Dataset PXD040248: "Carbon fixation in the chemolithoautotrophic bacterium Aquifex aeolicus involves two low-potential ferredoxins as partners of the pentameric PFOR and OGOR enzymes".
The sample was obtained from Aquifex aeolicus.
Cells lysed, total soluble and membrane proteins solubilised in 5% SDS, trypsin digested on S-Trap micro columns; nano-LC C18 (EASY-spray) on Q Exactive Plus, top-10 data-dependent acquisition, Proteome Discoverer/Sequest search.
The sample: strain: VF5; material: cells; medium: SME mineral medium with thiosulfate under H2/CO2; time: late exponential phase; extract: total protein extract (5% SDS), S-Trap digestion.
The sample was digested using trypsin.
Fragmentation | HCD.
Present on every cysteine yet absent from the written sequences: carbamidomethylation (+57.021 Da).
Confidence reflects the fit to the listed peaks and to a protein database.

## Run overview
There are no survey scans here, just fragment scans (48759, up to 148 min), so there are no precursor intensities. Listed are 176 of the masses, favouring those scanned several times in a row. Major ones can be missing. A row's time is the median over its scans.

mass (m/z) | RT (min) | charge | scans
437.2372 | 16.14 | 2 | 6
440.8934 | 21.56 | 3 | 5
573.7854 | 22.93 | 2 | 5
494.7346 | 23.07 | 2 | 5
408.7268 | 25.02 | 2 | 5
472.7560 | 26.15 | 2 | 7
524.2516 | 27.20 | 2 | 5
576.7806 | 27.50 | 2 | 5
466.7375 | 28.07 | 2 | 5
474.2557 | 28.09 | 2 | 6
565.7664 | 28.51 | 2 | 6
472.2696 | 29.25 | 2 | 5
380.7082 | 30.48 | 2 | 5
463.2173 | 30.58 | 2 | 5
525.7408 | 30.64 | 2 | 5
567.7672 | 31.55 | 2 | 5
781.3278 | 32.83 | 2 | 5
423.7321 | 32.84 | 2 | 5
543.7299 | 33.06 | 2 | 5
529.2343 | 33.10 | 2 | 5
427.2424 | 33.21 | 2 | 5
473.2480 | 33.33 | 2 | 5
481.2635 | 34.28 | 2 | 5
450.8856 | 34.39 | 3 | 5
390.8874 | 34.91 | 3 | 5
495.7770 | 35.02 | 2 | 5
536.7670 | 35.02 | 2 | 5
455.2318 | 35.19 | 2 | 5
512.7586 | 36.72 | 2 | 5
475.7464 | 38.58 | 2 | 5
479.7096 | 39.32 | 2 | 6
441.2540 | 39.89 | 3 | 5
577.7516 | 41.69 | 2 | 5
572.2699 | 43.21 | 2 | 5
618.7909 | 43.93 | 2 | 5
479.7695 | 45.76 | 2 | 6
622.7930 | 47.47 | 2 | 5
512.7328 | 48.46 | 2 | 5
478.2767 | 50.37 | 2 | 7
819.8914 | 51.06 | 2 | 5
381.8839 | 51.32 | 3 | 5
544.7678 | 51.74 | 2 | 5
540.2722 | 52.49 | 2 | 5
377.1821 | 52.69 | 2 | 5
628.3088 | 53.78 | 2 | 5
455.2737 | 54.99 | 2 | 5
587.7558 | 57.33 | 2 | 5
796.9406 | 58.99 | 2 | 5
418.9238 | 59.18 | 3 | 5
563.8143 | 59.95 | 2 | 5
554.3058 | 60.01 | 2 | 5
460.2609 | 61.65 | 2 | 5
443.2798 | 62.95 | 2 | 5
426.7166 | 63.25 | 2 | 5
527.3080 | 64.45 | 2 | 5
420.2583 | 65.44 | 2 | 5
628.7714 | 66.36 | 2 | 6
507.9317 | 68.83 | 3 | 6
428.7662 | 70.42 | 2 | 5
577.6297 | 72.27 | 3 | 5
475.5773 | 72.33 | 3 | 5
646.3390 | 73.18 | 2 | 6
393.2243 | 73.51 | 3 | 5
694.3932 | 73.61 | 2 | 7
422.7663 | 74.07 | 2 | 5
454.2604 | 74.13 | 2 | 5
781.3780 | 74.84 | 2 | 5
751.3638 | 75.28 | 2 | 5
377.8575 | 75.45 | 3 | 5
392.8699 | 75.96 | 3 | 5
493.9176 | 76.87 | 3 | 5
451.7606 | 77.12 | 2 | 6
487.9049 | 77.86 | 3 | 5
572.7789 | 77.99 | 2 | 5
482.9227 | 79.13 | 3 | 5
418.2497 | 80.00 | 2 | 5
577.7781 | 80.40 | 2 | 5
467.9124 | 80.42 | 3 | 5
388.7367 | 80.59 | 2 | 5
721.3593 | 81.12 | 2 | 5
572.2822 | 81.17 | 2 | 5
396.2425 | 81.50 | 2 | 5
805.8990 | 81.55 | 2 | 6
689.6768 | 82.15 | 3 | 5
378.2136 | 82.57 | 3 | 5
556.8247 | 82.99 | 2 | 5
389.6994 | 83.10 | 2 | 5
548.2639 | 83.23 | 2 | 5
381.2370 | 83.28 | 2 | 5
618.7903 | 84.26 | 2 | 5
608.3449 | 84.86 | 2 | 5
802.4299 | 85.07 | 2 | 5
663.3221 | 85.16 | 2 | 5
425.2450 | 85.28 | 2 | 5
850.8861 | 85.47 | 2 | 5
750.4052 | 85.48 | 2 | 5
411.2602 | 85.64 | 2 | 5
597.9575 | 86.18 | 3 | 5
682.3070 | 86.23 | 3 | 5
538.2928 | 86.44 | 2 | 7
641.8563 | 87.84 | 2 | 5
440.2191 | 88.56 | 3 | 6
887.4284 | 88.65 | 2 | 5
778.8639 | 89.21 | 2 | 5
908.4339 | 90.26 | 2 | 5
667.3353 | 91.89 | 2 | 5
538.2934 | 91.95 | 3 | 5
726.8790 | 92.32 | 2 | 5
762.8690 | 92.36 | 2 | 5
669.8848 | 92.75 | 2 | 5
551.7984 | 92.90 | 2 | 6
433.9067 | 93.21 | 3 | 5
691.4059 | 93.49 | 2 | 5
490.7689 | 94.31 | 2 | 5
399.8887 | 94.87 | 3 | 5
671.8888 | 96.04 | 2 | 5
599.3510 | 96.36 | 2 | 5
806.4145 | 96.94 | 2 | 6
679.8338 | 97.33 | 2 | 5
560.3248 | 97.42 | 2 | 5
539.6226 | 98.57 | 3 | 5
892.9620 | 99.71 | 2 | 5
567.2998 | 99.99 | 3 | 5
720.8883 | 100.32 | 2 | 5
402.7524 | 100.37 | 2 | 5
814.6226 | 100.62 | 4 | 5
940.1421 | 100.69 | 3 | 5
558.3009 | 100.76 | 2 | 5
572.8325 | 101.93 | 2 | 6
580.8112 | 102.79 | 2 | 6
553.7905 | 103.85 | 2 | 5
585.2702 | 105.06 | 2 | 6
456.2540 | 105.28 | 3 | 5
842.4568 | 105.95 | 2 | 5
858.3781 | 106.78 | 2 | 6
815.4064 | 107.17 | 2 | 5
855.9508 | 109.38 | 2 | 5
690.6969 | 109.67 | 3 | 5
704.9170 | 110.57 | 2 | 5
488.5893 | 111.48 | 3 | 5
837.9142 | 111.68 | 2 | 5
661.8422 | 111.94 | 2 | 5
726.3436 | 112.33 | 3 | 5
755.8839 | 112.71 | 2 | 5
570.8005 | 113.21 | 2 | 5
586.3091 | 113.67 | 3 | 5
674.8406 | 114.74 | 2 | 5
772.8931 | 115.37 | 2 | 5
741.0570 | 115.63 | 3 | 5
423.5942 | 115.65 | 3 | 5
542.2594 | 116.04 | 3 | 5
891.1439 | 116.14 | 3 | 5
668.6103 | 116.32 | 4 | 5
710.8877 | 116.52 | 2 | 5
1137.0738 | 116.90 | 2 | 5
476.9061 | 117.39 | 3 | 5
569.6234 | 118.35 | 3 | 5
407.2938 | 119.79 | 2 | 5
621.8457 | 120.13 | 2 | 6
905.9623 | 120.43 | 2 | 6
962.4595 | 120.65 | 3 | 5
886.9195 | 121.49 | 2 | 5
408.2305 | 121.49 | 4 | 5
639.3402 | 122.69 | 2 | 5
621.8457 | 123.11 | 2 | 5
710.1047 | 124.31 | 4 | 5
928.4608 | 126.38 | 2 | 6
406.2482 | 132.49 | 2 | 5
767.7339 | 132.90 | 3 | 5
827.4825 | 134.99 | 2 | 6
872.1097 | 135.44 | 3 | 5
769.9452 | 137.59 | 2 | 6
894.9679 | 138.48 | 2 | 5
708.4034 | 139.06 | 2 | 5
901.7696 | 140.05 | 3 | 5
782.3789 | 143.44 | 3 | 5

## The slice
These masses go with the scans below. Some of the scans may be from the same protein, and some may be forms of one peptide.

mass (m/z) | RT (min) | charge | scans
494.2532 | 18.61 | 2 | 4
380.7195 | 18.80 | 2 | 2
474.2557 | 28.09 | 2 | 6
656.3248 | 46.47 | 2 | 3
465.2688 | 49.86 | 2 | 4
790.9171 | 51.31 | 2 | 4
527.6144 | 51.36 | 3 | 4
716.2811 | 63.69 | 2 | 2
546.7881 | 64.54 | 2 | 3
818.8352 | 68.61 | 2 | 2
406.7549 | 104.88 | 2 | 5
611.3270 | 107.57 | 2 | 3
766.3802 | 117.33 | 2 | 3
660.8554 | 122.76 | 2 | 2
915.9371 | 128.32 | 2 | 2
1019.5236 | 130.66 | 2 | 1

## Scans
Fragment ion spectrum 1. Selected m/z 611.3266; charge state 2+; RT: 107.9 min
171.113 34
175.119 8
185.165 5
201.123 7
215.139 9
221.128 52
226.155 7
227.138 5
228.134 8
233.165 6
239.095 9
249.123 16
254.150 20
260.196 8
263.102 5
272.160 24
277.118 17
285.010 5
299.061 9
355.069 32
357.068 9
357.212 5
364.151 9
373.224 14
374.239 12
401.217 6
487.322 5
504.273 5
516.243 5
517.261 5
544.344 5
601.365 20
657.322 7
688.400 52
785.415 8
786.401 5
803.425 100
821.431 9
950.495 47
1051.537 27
Ions assigned: nothing assigned
Putative peptide: unassigned

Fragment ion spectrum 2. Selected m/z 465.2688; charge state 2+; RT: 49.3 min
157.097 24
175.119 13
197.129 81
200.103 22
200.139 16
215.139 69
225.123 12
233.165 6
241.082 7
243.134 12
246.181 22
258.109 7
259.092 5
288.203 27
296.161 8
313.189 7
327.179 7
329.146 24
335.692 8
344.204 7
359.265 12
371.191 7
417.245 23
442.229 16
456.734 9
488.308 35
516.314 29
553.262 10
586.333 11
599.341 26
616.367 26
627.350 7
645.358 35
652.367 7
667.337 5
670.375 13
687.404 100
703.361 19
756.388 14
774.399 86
Ions assigned:
y2 +VK 246.181
y3 +I 359.265
y4 +E 488.308
y5 +Q 616.367
y6 +A 687.404
y6++ 344.204
b2 +EI 243.134
b4 +AQ 442.229
y5-NH3 599.341
y6-NH3 670.375
y6-NH3++ 335.692
b2-H2O 225.123
b3-H2O 296.161
b5-H2O 553.262
a2 215.139
int AQ 200.103
int QE 258.109
int IAQ 313.189
int AQE 329.146
int QEI 371.191
Putative peptide: EIAQEIVK, secure
From: ATP synthase subunit b (atpF, O67525)
Likely co-fragmented peptide: GVEEVEIR [z=2] - b2 157.097, y1 175.119, y2 288.203, y3 417.245, y4 516.314, y5 645.358, y6 774.399

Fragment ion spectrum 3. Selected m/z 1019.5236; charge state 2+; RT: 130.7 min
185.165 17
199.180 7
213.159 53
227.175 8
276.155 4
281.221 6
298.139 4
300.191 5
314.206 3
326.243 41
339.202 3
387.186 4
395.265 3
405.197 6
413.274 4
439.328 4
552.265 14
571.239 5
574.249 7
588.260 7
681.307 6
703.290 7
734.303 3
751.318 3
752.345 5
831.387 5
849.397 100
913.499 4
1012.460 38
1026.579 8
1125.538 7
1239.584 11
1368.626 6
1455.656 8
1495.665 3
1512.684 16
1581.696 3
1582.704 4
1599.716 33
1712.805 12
Ions assigned:
y2 +EK 276.155
y3 +E 405.197
y4 +F 552.265
y5 +E 681.307
y6 +A 752.345
y7 +P 849.397
y8 +Y 1012.460
y9 +L 1125.538
y10 +N 1239.584
y11 +E 1368.626
y12 +S 1455.656
y13 +G 1512.684
y14 +S 1599.716
y15 +I 1712.805
b2 +VL 213.159
b3 +I 326.243
b4 +I 439.328
b9 913.499
b10 +L 1026.579
y3-H2O 387.186
y7-H2O 831.387
y13-NH3 1495.665
y14-H2O 1581.696
a2 185.165
int LI-CO 199.180
int LI 227.175
int PAE 298.139
int IIS 314.206
int PAEFE 574.249
int PAEFEE 703.290
y14-H2O isotope 1582.704
Putative peptide: VLIISGSENLYPAEFEEK, secure
From: 2Fe-2S ferredoxin-5 (fdx5, P59799)

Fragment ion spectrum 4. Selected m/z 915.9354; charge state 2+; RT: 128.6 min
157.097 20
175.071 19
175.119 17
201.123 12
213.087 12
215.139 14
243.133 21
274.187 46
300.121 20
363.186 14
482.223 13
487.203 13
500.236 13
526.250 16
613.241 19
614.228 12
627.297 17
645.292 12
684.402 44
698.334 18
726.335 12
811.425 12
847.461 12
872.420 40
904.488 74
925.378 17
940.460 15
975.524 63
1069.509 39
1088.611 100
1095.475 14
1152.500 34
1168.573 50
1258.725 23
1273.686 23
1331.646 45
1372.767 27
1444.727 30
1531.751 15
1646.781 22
Ions assigned:
y3 +SEK 363.186
y4 +Y 526.250
y5 +T 627.297
y6 +A 698.334
y7 +L 811.425
y8 +E 940.460
y9 +E 1069.509
y10 +V 1168.573
y11 +Y 1331.646
y12 +L 1444.727
y13 +S 1531.751
y14 +N[Deamidated] 1646.781
y15++ +P 872.420
b3 +SPN[Deamidated] 300.121
b5 +SL 500.236
b5-H2O 482.223
b6-H2O 645.292
a2 157.097
Putative peptide: SPN[Deamidated]SLYVEELATYSEK, secure
From: Argininosuccinate synthase (argG, O67213)

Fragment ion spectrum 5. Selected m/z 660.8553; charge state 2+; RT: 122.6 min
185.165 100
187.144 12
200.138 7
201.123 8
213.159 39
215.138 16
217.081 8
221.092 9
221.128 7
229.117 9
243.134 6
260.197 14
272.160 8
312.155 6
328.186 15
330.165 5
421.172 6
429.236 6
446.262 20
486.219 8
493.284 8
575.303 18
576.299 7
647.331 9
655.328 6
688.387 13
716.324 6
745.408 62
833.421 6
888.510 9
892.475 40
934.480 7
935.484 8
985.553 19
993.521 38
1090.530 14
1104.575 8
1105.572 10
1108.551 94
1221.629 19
Ions assigned:
y2 +LK 260.197
y4 +GE 446.262
y5 +E 575.303
y6 +L 688.387
y7 +G 745.408
y8 +F 892.475
y9 +T 993.521
y10 +D 1108.551
y11 +L 1221.629
b2 +VL 213.159
b3 +D 328.186
b4 +T 429.236
b5 +F 576.299
a2 185.165
int LD-CO 201.123
int LE-CO 215.138
int DT 217.081
int LD 229.117
int LE 243.134
int LDT-H2O 312.155
int LDT 330.165
int DTFG 421.172
Putative peptide: VLDTFGLEGELK, secure
From: Ribosome maturation factor RimM (rimM, O67156)

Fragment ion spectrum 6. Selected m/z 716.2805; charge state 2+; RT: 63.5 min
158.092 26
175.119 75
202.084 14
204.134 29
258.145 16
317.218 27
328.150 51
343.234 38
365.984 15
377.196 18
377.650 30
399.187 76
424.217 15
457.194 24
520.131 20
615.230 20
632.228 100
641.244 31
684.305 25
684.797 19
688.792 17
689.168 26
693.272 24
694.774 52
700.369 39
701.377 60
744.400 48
Ions assigned: nothing assigned
Putative peptide: not identified

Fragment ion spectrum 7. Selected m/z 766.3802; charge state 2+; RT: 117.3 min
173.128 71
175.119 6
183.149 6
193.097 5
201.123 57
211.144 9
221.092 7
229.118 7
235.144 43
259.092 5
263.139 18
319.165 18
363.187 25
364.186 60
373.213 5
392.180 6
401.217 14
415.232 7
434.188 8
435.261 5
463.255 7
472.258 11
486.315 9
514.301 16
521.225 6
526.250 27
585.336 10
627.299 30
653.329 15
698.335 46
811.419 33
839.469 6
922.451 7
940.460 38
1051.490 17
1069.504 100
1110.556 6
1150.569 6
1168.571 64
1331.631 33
Relative to scan 4, this peptide measures about 299.11 Da lighter. Shared peaks include scan 4's y4, y5, y6, y7, y8, y9, y10 and y11. Shifted by that mass: that scan's b5 to 201.123 (b2 here).
Ions assigned:
y3 +SEK 363.187
y4 +Y 526.250
y5 +T 627.299
y6 +A 698.335
y7 +L 811.419
y8 +E 940.460
y9 +E 1069.504
y10 +V 1168.571
y11 +Y 1331.631
b2 +SL 201.123
b3 +Y 364.186
b4 +V 463.255
y8-H2O 922.451
y9-H2O 1051.490
y10-H2O 1150.569
a2 173.128
a4 435.261
int VE 229.118
int YV-CO 235.144
int EE 259.092
int YV 263.139
int YVE 392.180
int YVEE 521.225
Putative peptide: SLYVEELATYSEK, secure
From: Argininosuccinate synthase (argG, O67213)

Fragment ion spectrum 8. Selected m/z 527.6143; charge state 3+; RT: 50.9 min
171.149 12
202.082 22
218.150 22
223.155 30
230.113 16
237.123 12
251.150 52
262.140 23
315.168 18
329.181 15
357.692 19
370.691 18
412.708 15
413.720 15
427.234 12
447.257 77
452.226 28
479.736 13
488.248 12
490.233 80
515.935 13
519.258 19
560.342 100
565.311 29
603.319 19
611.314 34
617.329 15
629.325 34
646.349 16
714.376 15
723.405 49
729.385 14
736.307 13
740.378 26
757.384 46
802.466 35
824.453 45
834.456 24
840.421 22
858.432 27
Ions assigned:
y2 +AK 218.150
y4 +TQ 447.257
y5 +L 560.342
y6 +Y 723.405
y7 +T 824.453
b5 629.325
b5++ 315.168
b6 +Q 757.384
b7 +T 858.432
y3-NH3 329.181
b5-H2O 611.314
b7-H2O 840.421
a6 729.385
int TQ 230.113
Putative peptide: LREETQTYLTQAK, secure
From: ATP synthase subunit b (atpF, O67525)
Likely co-fragmented peptide: NSLHIPMDK [z=2] - b2 202.082, y2 262.140, b4 452.226, y4 490.233, b5 565.311, y5 603.319, y6 740.378

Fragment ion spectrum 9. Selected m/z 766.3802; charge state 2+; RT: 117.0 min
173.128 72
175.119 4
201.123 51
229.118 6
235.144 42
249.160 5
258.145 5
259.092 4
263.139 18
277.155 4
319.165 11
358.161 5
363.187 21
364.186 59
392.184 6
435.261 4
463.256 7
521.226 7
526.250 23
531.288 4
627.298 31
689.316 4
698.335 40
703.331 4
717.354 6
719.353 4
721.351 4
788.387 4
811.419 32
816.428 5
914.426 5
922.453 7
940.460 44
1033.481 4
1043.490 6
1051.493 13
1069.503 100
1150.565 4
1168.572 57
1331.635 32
Same precursor as scan 7 and at about the same time. Shared peaks include scan 7's y4, y5, y6, y7, y8, y9, y10 and y11.
Ions assigned:
y3 +SEK 363.187
y4 +Y 526.250
y5 +T 627.298
y6 +A 698.335
y7 +L 811.419
y8 +E 940.460
y9 +E 1069.503
y10 +V 1168.572
y11 +Y 1331.635
b2 +SL 201.123
b3 +Y 364.186
b4 +V 463.256
y2-H2O 258.145
y8-H2O 922.453
y9-H2O 1051.493
y10-H2O 1150.565
b6-H2O 703.331
a2 173.128
a4 435.261
int VE 229.118
int YV-CO 235.144
int LY-CO 249.160
int EE 259.092
int YV 263.139
int LY 277.155
int VEE 358.161
int YVE 392.184
int YVEE 521.226
Putative peptide: SLYVEELATYSEK, secure
From: Argininosuccinate synthase (argG, O67213)

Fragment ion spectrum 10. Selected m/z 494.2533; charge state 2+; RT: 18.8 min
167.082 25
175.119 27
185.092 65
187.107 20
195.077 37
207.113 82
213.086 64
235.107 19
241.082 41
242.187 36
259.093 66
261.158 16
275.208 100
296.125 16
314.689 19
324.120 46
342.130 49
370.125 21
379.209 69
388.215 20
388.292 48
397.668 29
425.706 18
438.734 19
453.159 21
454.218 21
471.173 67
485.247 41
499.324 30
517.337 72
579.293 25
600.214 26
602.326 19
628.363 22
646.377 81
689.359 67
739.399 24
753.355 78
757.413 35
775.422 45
Ions assigned:
y2 +KK 275.208
y3 +I 388.292
y4 +E 517.337
y5 +E 646.377
y6 +E 775.422
y6++ 388.215
y7++ +T 438.734
b2 +[Gln->pyro-Glu]-QT 213.086
b3 +E 342.130
b4 +E 471.173
b5 +E 600.214
y4-H2O 499.324
y5-H2O 628.363
y5-H2O++ 314.689
y6-H2O 757.413
y6-H2O++ 379.209
b2-H2O 195.077
b3-H2O 324.120
b4-H2O 453.159
a2 185.092
precursor-H2O++ 485.247
int EE-H2O 241.082
int IK 242.187
int EE 259.093
Putative peptide: [Gln->pyro-Glu]-QTEEEIKK, secure
From: ATP synthase subunit b (atpF, O67525)

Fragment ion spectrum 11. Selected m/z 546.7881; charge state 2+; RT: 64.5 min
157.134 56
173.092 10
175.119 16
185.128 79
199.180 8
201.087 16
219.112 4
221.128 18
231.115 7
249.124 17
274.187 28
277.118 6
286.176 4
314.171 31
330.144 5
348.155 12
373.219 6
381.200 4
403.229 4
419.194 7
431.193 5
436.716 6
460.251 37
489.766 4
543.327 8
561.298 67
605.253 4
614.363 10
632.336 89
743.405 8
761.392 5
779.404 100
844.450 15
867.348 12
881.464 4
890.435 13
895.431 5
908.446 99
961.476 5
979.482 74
Ions assigned:
y1 +R 175.119
y2 +V 274.187
y3 +E 403.229
y4 +G 460.251
y5 +T 561.298
y6 +A 632.336
y7 +F 779.404
y8 +E 908.446
y9 +A 979.482
b2 +IA 185.128
b3 +E 314.171
y7-H2O 761.392
y7-H2O++ 381.200
y8-H2O 890.435
y9-H2O 961.476
a2 157.134
a3 286.176
int AT 173.092
int AE 201.087
int FA 219.112
int EF-CO 249.124
int EF 277.118
int AEF-H2O 330.144
int AEF 348.155
int AEFA 419.194
Putative peptide: IAEFATGEVR, secure
From: Argininosuccinate synthase (argG, O67213)

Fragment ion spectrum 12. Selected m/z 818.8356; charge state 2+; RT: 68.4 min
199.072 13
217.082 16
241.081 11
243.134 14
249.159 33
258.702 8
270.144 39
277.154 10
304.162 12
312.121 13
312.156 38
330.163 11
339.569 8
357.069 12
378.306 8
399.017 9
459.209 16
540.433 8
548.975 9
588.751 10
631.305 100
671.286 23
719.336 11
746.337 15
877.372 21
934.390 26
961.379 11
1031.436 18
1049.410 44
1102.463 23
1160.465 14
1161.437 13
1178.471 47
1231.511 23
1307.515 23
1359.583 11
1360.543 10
Ions assigned:
y2 +ER 304.162
y5 +PET 631.305
y6 +D 746.337
y7 +M 877.372
y8 +G 934.390
y9 +N[Deamidated] 1049.410
y10 +E 1178.471
y11 +E 1307.515
b2 +DT 217.082
b3 +L 330.163
b4 +E 459.209
y10-H2O 1160.465
y10-NH3 1161.437
b2-H2O 199.072
b3-H2O 312.156
int LE 243.134
Putative peptide: DTLEEN[Deamidated]GMDPETER, secure
From: 2Fe-2S ferredoxin-5 (fdx5, P59799)

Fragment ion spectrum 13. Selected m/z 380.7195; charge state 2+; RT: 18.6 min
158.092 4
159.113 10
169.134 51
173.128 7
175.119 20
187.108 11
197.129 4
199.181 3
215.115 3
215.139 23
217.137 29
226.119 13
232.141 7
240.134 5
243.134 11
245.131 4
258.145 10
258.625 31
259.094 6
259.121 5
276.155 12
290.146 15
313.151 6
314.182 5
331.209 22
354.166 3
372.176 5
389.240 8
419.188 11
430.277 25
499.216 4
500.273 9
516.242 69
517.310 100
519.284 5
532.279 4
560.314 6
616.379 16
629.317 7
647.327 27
Ions assigned:
y1 +R 175.119
y2 +G 232.141
y3 +V 331.209
y4 +V 430.277
y5 +S 517.310
y6 +V 616.379
y1-NH3 158.092
y2-NH3 215.115
y3-NH3 314.182
b3-H2O 226.119
b4-H2O 313.151
Putative peptide: GSVSVVGR, secure
From: Argininosuccinate synthase (argG, O67213)

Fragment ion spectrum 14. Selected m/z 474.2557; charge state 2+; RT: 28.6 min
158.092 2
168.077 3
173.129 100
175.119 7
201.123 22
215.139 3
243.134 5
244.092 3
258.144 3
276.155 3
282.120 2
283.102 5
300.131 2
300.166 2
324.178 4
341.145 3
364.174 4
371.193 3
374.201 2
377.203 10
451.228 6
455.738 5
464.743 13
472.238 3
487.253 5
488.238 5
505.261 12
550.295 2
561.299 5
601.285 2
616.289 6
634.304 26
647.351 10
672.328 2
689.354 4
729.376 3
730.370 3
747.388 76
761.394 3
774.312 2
Ions assigned:
y2 +EK 276.155
y3 +T 377.203
y4 +Q 505.261
y5 +E 634.304
y6 +I 747.388
y6++ 374.201
b2 +SI 201.123
y2-H2O 258.144
y4-H2O 487.253
y4-NH3 488.238
y5-H2O 616.289
y6-H2O 729.376
a2 173.129
int IE-CO 215.139
int IE 243.134
int IEQ 371.193
int IEQT 472.238
Putative peptide: SIIEQTEK, secure
From: ATP synthase subunit b (atpF, O67525)

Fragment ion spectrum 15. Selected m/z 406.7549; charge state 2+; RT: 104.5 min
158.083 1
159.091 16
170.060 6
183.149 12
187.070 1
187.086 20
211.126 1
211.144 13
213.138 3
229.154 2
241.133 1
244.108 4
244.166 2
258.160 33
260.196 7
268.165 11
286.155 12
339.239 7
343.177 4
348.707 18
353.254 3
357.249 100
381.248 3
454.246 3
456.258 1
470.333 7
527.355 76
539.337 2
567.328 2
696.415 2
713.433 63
Ions assigned:
y2 +LK 260.196
y3 +P 357.249
y4 +L 470.333
y5 +G 527.355
y6 +W 713.433
b2 +VW 286.155
b3 +G 343.177
b4 +L 456.258
y3-H2O 339.239
y6-NH3++ 348.707
a2 258.160
int LP-CO 183.149
int LP 211.144
int WG 244.108
int GLP 268.165
int GLPL 381.248
int WGLP 454.246
immonium W 159.091
Putative peptide: VWGLPLK, secure
From: Argininosuccinate synthase (argG, O67213)

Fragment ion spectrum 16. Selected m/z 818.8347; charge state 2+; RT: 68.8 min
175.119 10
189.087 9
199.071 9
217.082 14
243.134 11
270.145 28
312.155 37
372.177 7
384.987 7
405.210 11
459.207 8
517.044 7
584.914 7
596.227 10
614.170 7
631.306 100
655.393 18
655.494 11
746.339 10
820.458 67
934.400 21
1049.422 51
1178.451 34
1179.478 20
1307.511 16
The same precursor as scan 12 and at about the same time. The peaks in common include scan 12's b2, b4, y5, y6, y8, y9, y10 and y11.
Ions assigned:
y1 +R 175.119
y3 +TE 405.210
y5 +PE 631.306
y6 +D 746.339
y8 +GM 934.400
y9 +N[Deamidated] 1049.422
y10 +E 1178.451
y11 +E 1307.511
b2 +DT 217.082
b4 +LE 459.207
b2-H2O 199.071
b3-H2O 312.155
a2 189.087
int LE 243.134
int LEE 372.177
Putative peptide: DTLEEN[Deamidated]GMDPETER, secure
From: 2Fe-2S ferredoxin-5 (fdx5, P59799)

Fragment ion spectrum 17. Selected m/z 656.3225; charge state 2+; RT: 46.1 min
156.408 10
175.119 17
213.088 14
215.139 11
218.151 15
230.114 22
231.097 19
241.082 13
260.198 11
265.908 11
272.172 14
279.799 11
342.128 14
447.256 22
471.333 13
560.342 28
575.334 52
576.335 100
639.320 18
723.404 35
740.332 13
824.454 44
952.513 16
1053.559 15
Compared with scan 8, the neutral mass is about 269.19 Da lighter. Recurring here: scan 8's y2, y4, y5, y6 and y7.
Ions assigned:
y2 +AK 218.151
y4 +TQ 447.256
y5 +L 560.342
y6 +Y 723.404
y7 +T 824.454
y8 +Q 952.513
y9 +T 1053.559
b2-H2O 241.082
b3-H2O 342.128
a2 231.097
int LT 215.139
int TQ 230.114
Putative peptide: EETQTYLTQAK, secure
From: ATP synthase subunit b (atpF, O67525)

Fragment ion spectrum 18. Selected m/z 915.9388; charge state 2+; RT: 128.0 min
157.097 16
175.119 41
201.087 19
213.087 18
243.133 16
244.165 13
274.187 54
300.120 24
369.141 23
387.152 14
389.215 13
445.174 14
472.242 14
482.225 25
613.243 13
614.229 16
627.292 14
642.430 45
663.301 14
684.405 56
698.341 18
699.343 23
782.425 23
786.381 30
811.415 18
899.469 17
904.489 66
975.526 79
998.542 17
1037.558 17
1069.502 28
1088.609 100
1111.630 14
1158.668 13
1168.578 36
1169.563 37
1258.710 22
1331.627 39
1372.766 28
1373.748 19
Same precursor as scan 4. Recurring here: that scan's b3, y5, y6, y7, y9, y10 and y11.
Ions assigned:
y5 627.292
y6 +A 698.341
y7 +L 811.415
y9 +EE 1069.502
y10 +V 1168.578
y11 +Y 1331.627
b3 +SPN[Deamidated] 300.120
b4 +S 387.152
b6 +LY 663.301
b4-H2O 369.141
b5-H2O 482.225
a2 157.097
Putative peptide: SPN[Deamidated]SLYVEELATYSEK, probable
From: Argininosuccinate synthase (argG, O67213)

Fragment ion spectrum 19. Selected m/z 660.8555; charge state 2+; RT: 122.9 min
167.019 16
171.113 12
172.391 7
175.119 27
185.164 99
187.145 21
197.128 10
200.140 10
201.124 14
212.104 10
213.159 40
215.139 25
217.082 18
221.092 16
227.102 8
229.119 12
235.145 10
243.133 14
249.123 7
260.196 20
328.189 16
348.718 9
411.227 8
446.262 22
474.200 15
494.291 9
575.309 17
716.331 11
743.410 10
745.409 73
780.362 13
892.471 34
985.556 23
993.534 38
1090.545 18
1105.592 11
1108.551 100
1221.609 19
Same precursor as scan 5 and at about the same time. The peaks in common include that scan's b3, y2, y4, y5, y7, y8, y9 and y10.
Ions assigned:
y2 +LK 260.196
y4 +GE 446.262
y5 +E 575.309
y7 +GL 745.409
y8 +F 892.471
y9 +T 993.534
y10 +D 1108.551
b2 +VL 213.159
b3 +D 328.189
y10-H2O 1090.545
b4-H2O 411.227
a2 185.164
int GL 171.113
int LD-CO 201.124
int LE-CO 215.139
int DT 217.082
int LD 229.119
int LE 243.133
int TF 249.123
Putative peptide: VLDTFGLEGELK, secure
From: Ribosome maturation factor RimM (rimM, O67156)

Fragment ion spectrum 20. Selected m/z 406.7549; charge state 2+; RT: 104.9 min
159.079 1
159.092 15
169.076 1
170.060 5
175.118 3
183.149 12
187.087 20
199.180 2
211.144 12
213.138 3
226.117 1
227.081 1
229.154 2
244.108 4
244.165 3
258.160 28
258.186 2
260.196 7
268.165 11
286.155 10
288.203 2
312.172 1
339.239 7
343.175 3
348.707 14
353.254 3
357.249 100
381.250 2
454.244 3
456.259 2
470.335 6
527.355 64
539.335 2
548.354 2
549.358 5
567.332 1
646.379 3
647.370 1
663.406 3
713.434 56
Same precursor as scan 15 and at about the same time. Recurring here: scan 15's b2, b3, b4, y2, y3, y4, y5 and y6.
Ions assigned:
y2 +LK 260.196
y3 +P 357.249
y4 +L 470.335
y5 +G 527.355
y6 +W 713.434
b2 +VW 286.155
b3 +G 343.175
b4 +L 456.259
y3-H2O 339.239
y6-NH3++ 348.707
a2 258.160
int LP-CO 183.149
int LP 211.144
int WG 244.108
int GLP 268.165
int GLPL 381.250
int WGLP 454.244
immonium W 159.092
Putative peptide: VWGLPLK, secure
From: Argininosuccinate synthase (argG, O67213)

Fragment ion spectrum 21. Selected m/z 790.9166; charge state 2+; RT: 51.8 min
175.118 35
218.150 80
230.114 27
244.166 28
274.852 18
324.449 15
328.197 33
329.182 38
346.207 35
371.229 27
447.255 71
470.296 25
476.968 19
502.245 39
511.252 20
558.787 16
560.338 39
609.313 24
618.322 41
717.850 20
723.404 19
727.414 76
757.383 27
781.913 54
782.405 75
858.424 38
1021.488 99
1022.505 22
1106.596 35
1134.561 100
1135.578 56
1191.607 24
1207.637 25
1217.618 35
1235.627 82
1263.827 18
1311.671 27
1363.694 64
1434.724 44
The same neutral mass as scan 8, at another charge. The peaks in common include scan 8's b6, b7, y2, y4, y5 and y6.
Ions assigned:
y2 +AK 218.150
y3 +Q 346.207
y4 +T 447.255
y5 +L 560.338
y6 +Y 723.404
b6 757.383
b7 +T 858.424
b8 +Y 1021.488
b8++ 511.252
b9 +L 1134.561
b10 +T 1235.627
b10++ 618.322
b11 +Q 1363.694
b12 +A 1434.724
b12++ 717.850
y3-H2O 328.197
y3-NH3 329.182
b8-H2O++ 502.245
b9-H2O++ 558.787
b10-H2O 1217.618
b10-H2O++ 609.313
a10 1207.637
precursor-H2O++ 781.913
precursor-NH3++ 782.405
int TQ 230.114
Putative peptide: LREETQTYLTQAK, secure
From: ATP synthase subunit b (atpF, O67525)

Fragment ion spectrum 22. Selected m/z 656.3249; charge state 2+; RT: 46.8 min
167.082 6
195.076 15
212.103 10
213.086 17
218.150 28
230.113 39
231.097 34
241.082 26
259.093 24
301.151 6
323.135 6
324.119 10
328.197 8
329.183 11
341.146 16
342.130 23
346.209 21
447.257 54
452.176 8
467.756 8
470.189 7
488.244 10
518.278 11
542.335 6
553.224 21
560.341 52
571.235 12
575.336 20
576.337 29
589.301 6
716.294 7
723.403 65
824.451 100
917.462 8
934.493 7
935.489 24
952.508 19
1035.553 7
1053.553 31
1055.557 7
Same precursor as scan 17. Shared peaks include that scan's y2, y4, y5, y6, y7, y8 and y9.
Ions assigned:
y2 +AK 218.150
y3 +Q 346.209
y4 +T 447.257
y5 +L 560.341
y6 +Y 723.403
y7 +T 824.451
y8 +Q 952.508
y9 +T 1053.553
b2 +EE 259.093
y3-H2O 328.197
y3-NH3 329.183
y5-H2O 542.335
y8-H2O 934.493
y8-NH3 935.489
y8-H2O++ 467.756
y9-H2O 1035.553
y9-H2O++ 518.278
b2-H2O 241.082
b3-H2O 342.130
b4-H2O 470.189
b5-H2O 571.235
a2 231.097
int TQ-H2O 212.103
int TQ 230.113
int TQA 301.151
Putative peptide: EETQTYLTQAK, secure
From: ATP synthase subunit b (atpF, O67525)

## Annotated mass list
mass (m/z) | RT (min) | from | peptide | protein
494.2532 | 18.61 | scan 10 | [Gln->pyro-Glu]-QTEEEIKK | atpF
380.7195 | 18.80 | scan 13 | GSVSVVGR | argG
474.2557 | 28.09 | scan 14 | SIIEQTEK | atpF
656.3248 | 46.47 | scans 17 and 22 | EETQTYLTQAK | atpF
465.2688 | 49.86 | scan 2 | EIAQEIVK | atpF
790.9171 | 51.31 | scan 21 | LREETQTYLTQAK | atpF
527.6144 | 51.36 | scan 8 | LREETQTYLTQAK | atpF
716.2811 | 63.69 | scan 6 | unlabelled | -
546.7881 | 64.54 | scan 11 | IAEFATGEVR | argG
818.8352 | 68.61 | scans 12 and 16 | DTLEEN[Deamidated]GMDPETER | fdx5
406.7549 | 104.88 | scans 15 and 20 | VWGLPLK | argG
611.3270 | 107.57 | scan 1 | unlabelled | -
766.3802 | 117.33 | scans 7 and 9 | SLYVEELATYSEK | argG
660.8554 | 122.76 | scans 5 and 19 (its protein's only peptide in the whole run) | VLDTFGLEGELK | rimM (rests on one peptide)
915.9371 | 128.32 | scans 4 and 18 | SPN[Deamidated]SLYVEELATYSEK | argG
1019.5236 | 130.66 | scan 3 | VLIISGSENLYPAEFEEK | fdx5

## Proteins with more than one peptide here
- Scans 2, 8, 10, 14, 17, 21 and 22: 5 peptides of ATP synthase subunit b (atpF, O67525). These scans cover residues 54-66, 93-108 and 130-137 of its 144 residues.
- Scans 3, 12 and 16: 2 peptides of 2Fe-2S ferredoxin-5 (fdx5, P59799). These scans cover residues 47-78 of its 96 residues.
- Scans 4, 7, 9, 11, 13, 15, 18 and 20: 5 peptides of Argininosuccinate synthase (argG, O67213). These scans cover residues 333-342, 348-355, 357-372 and 386-392 of its 401 residues.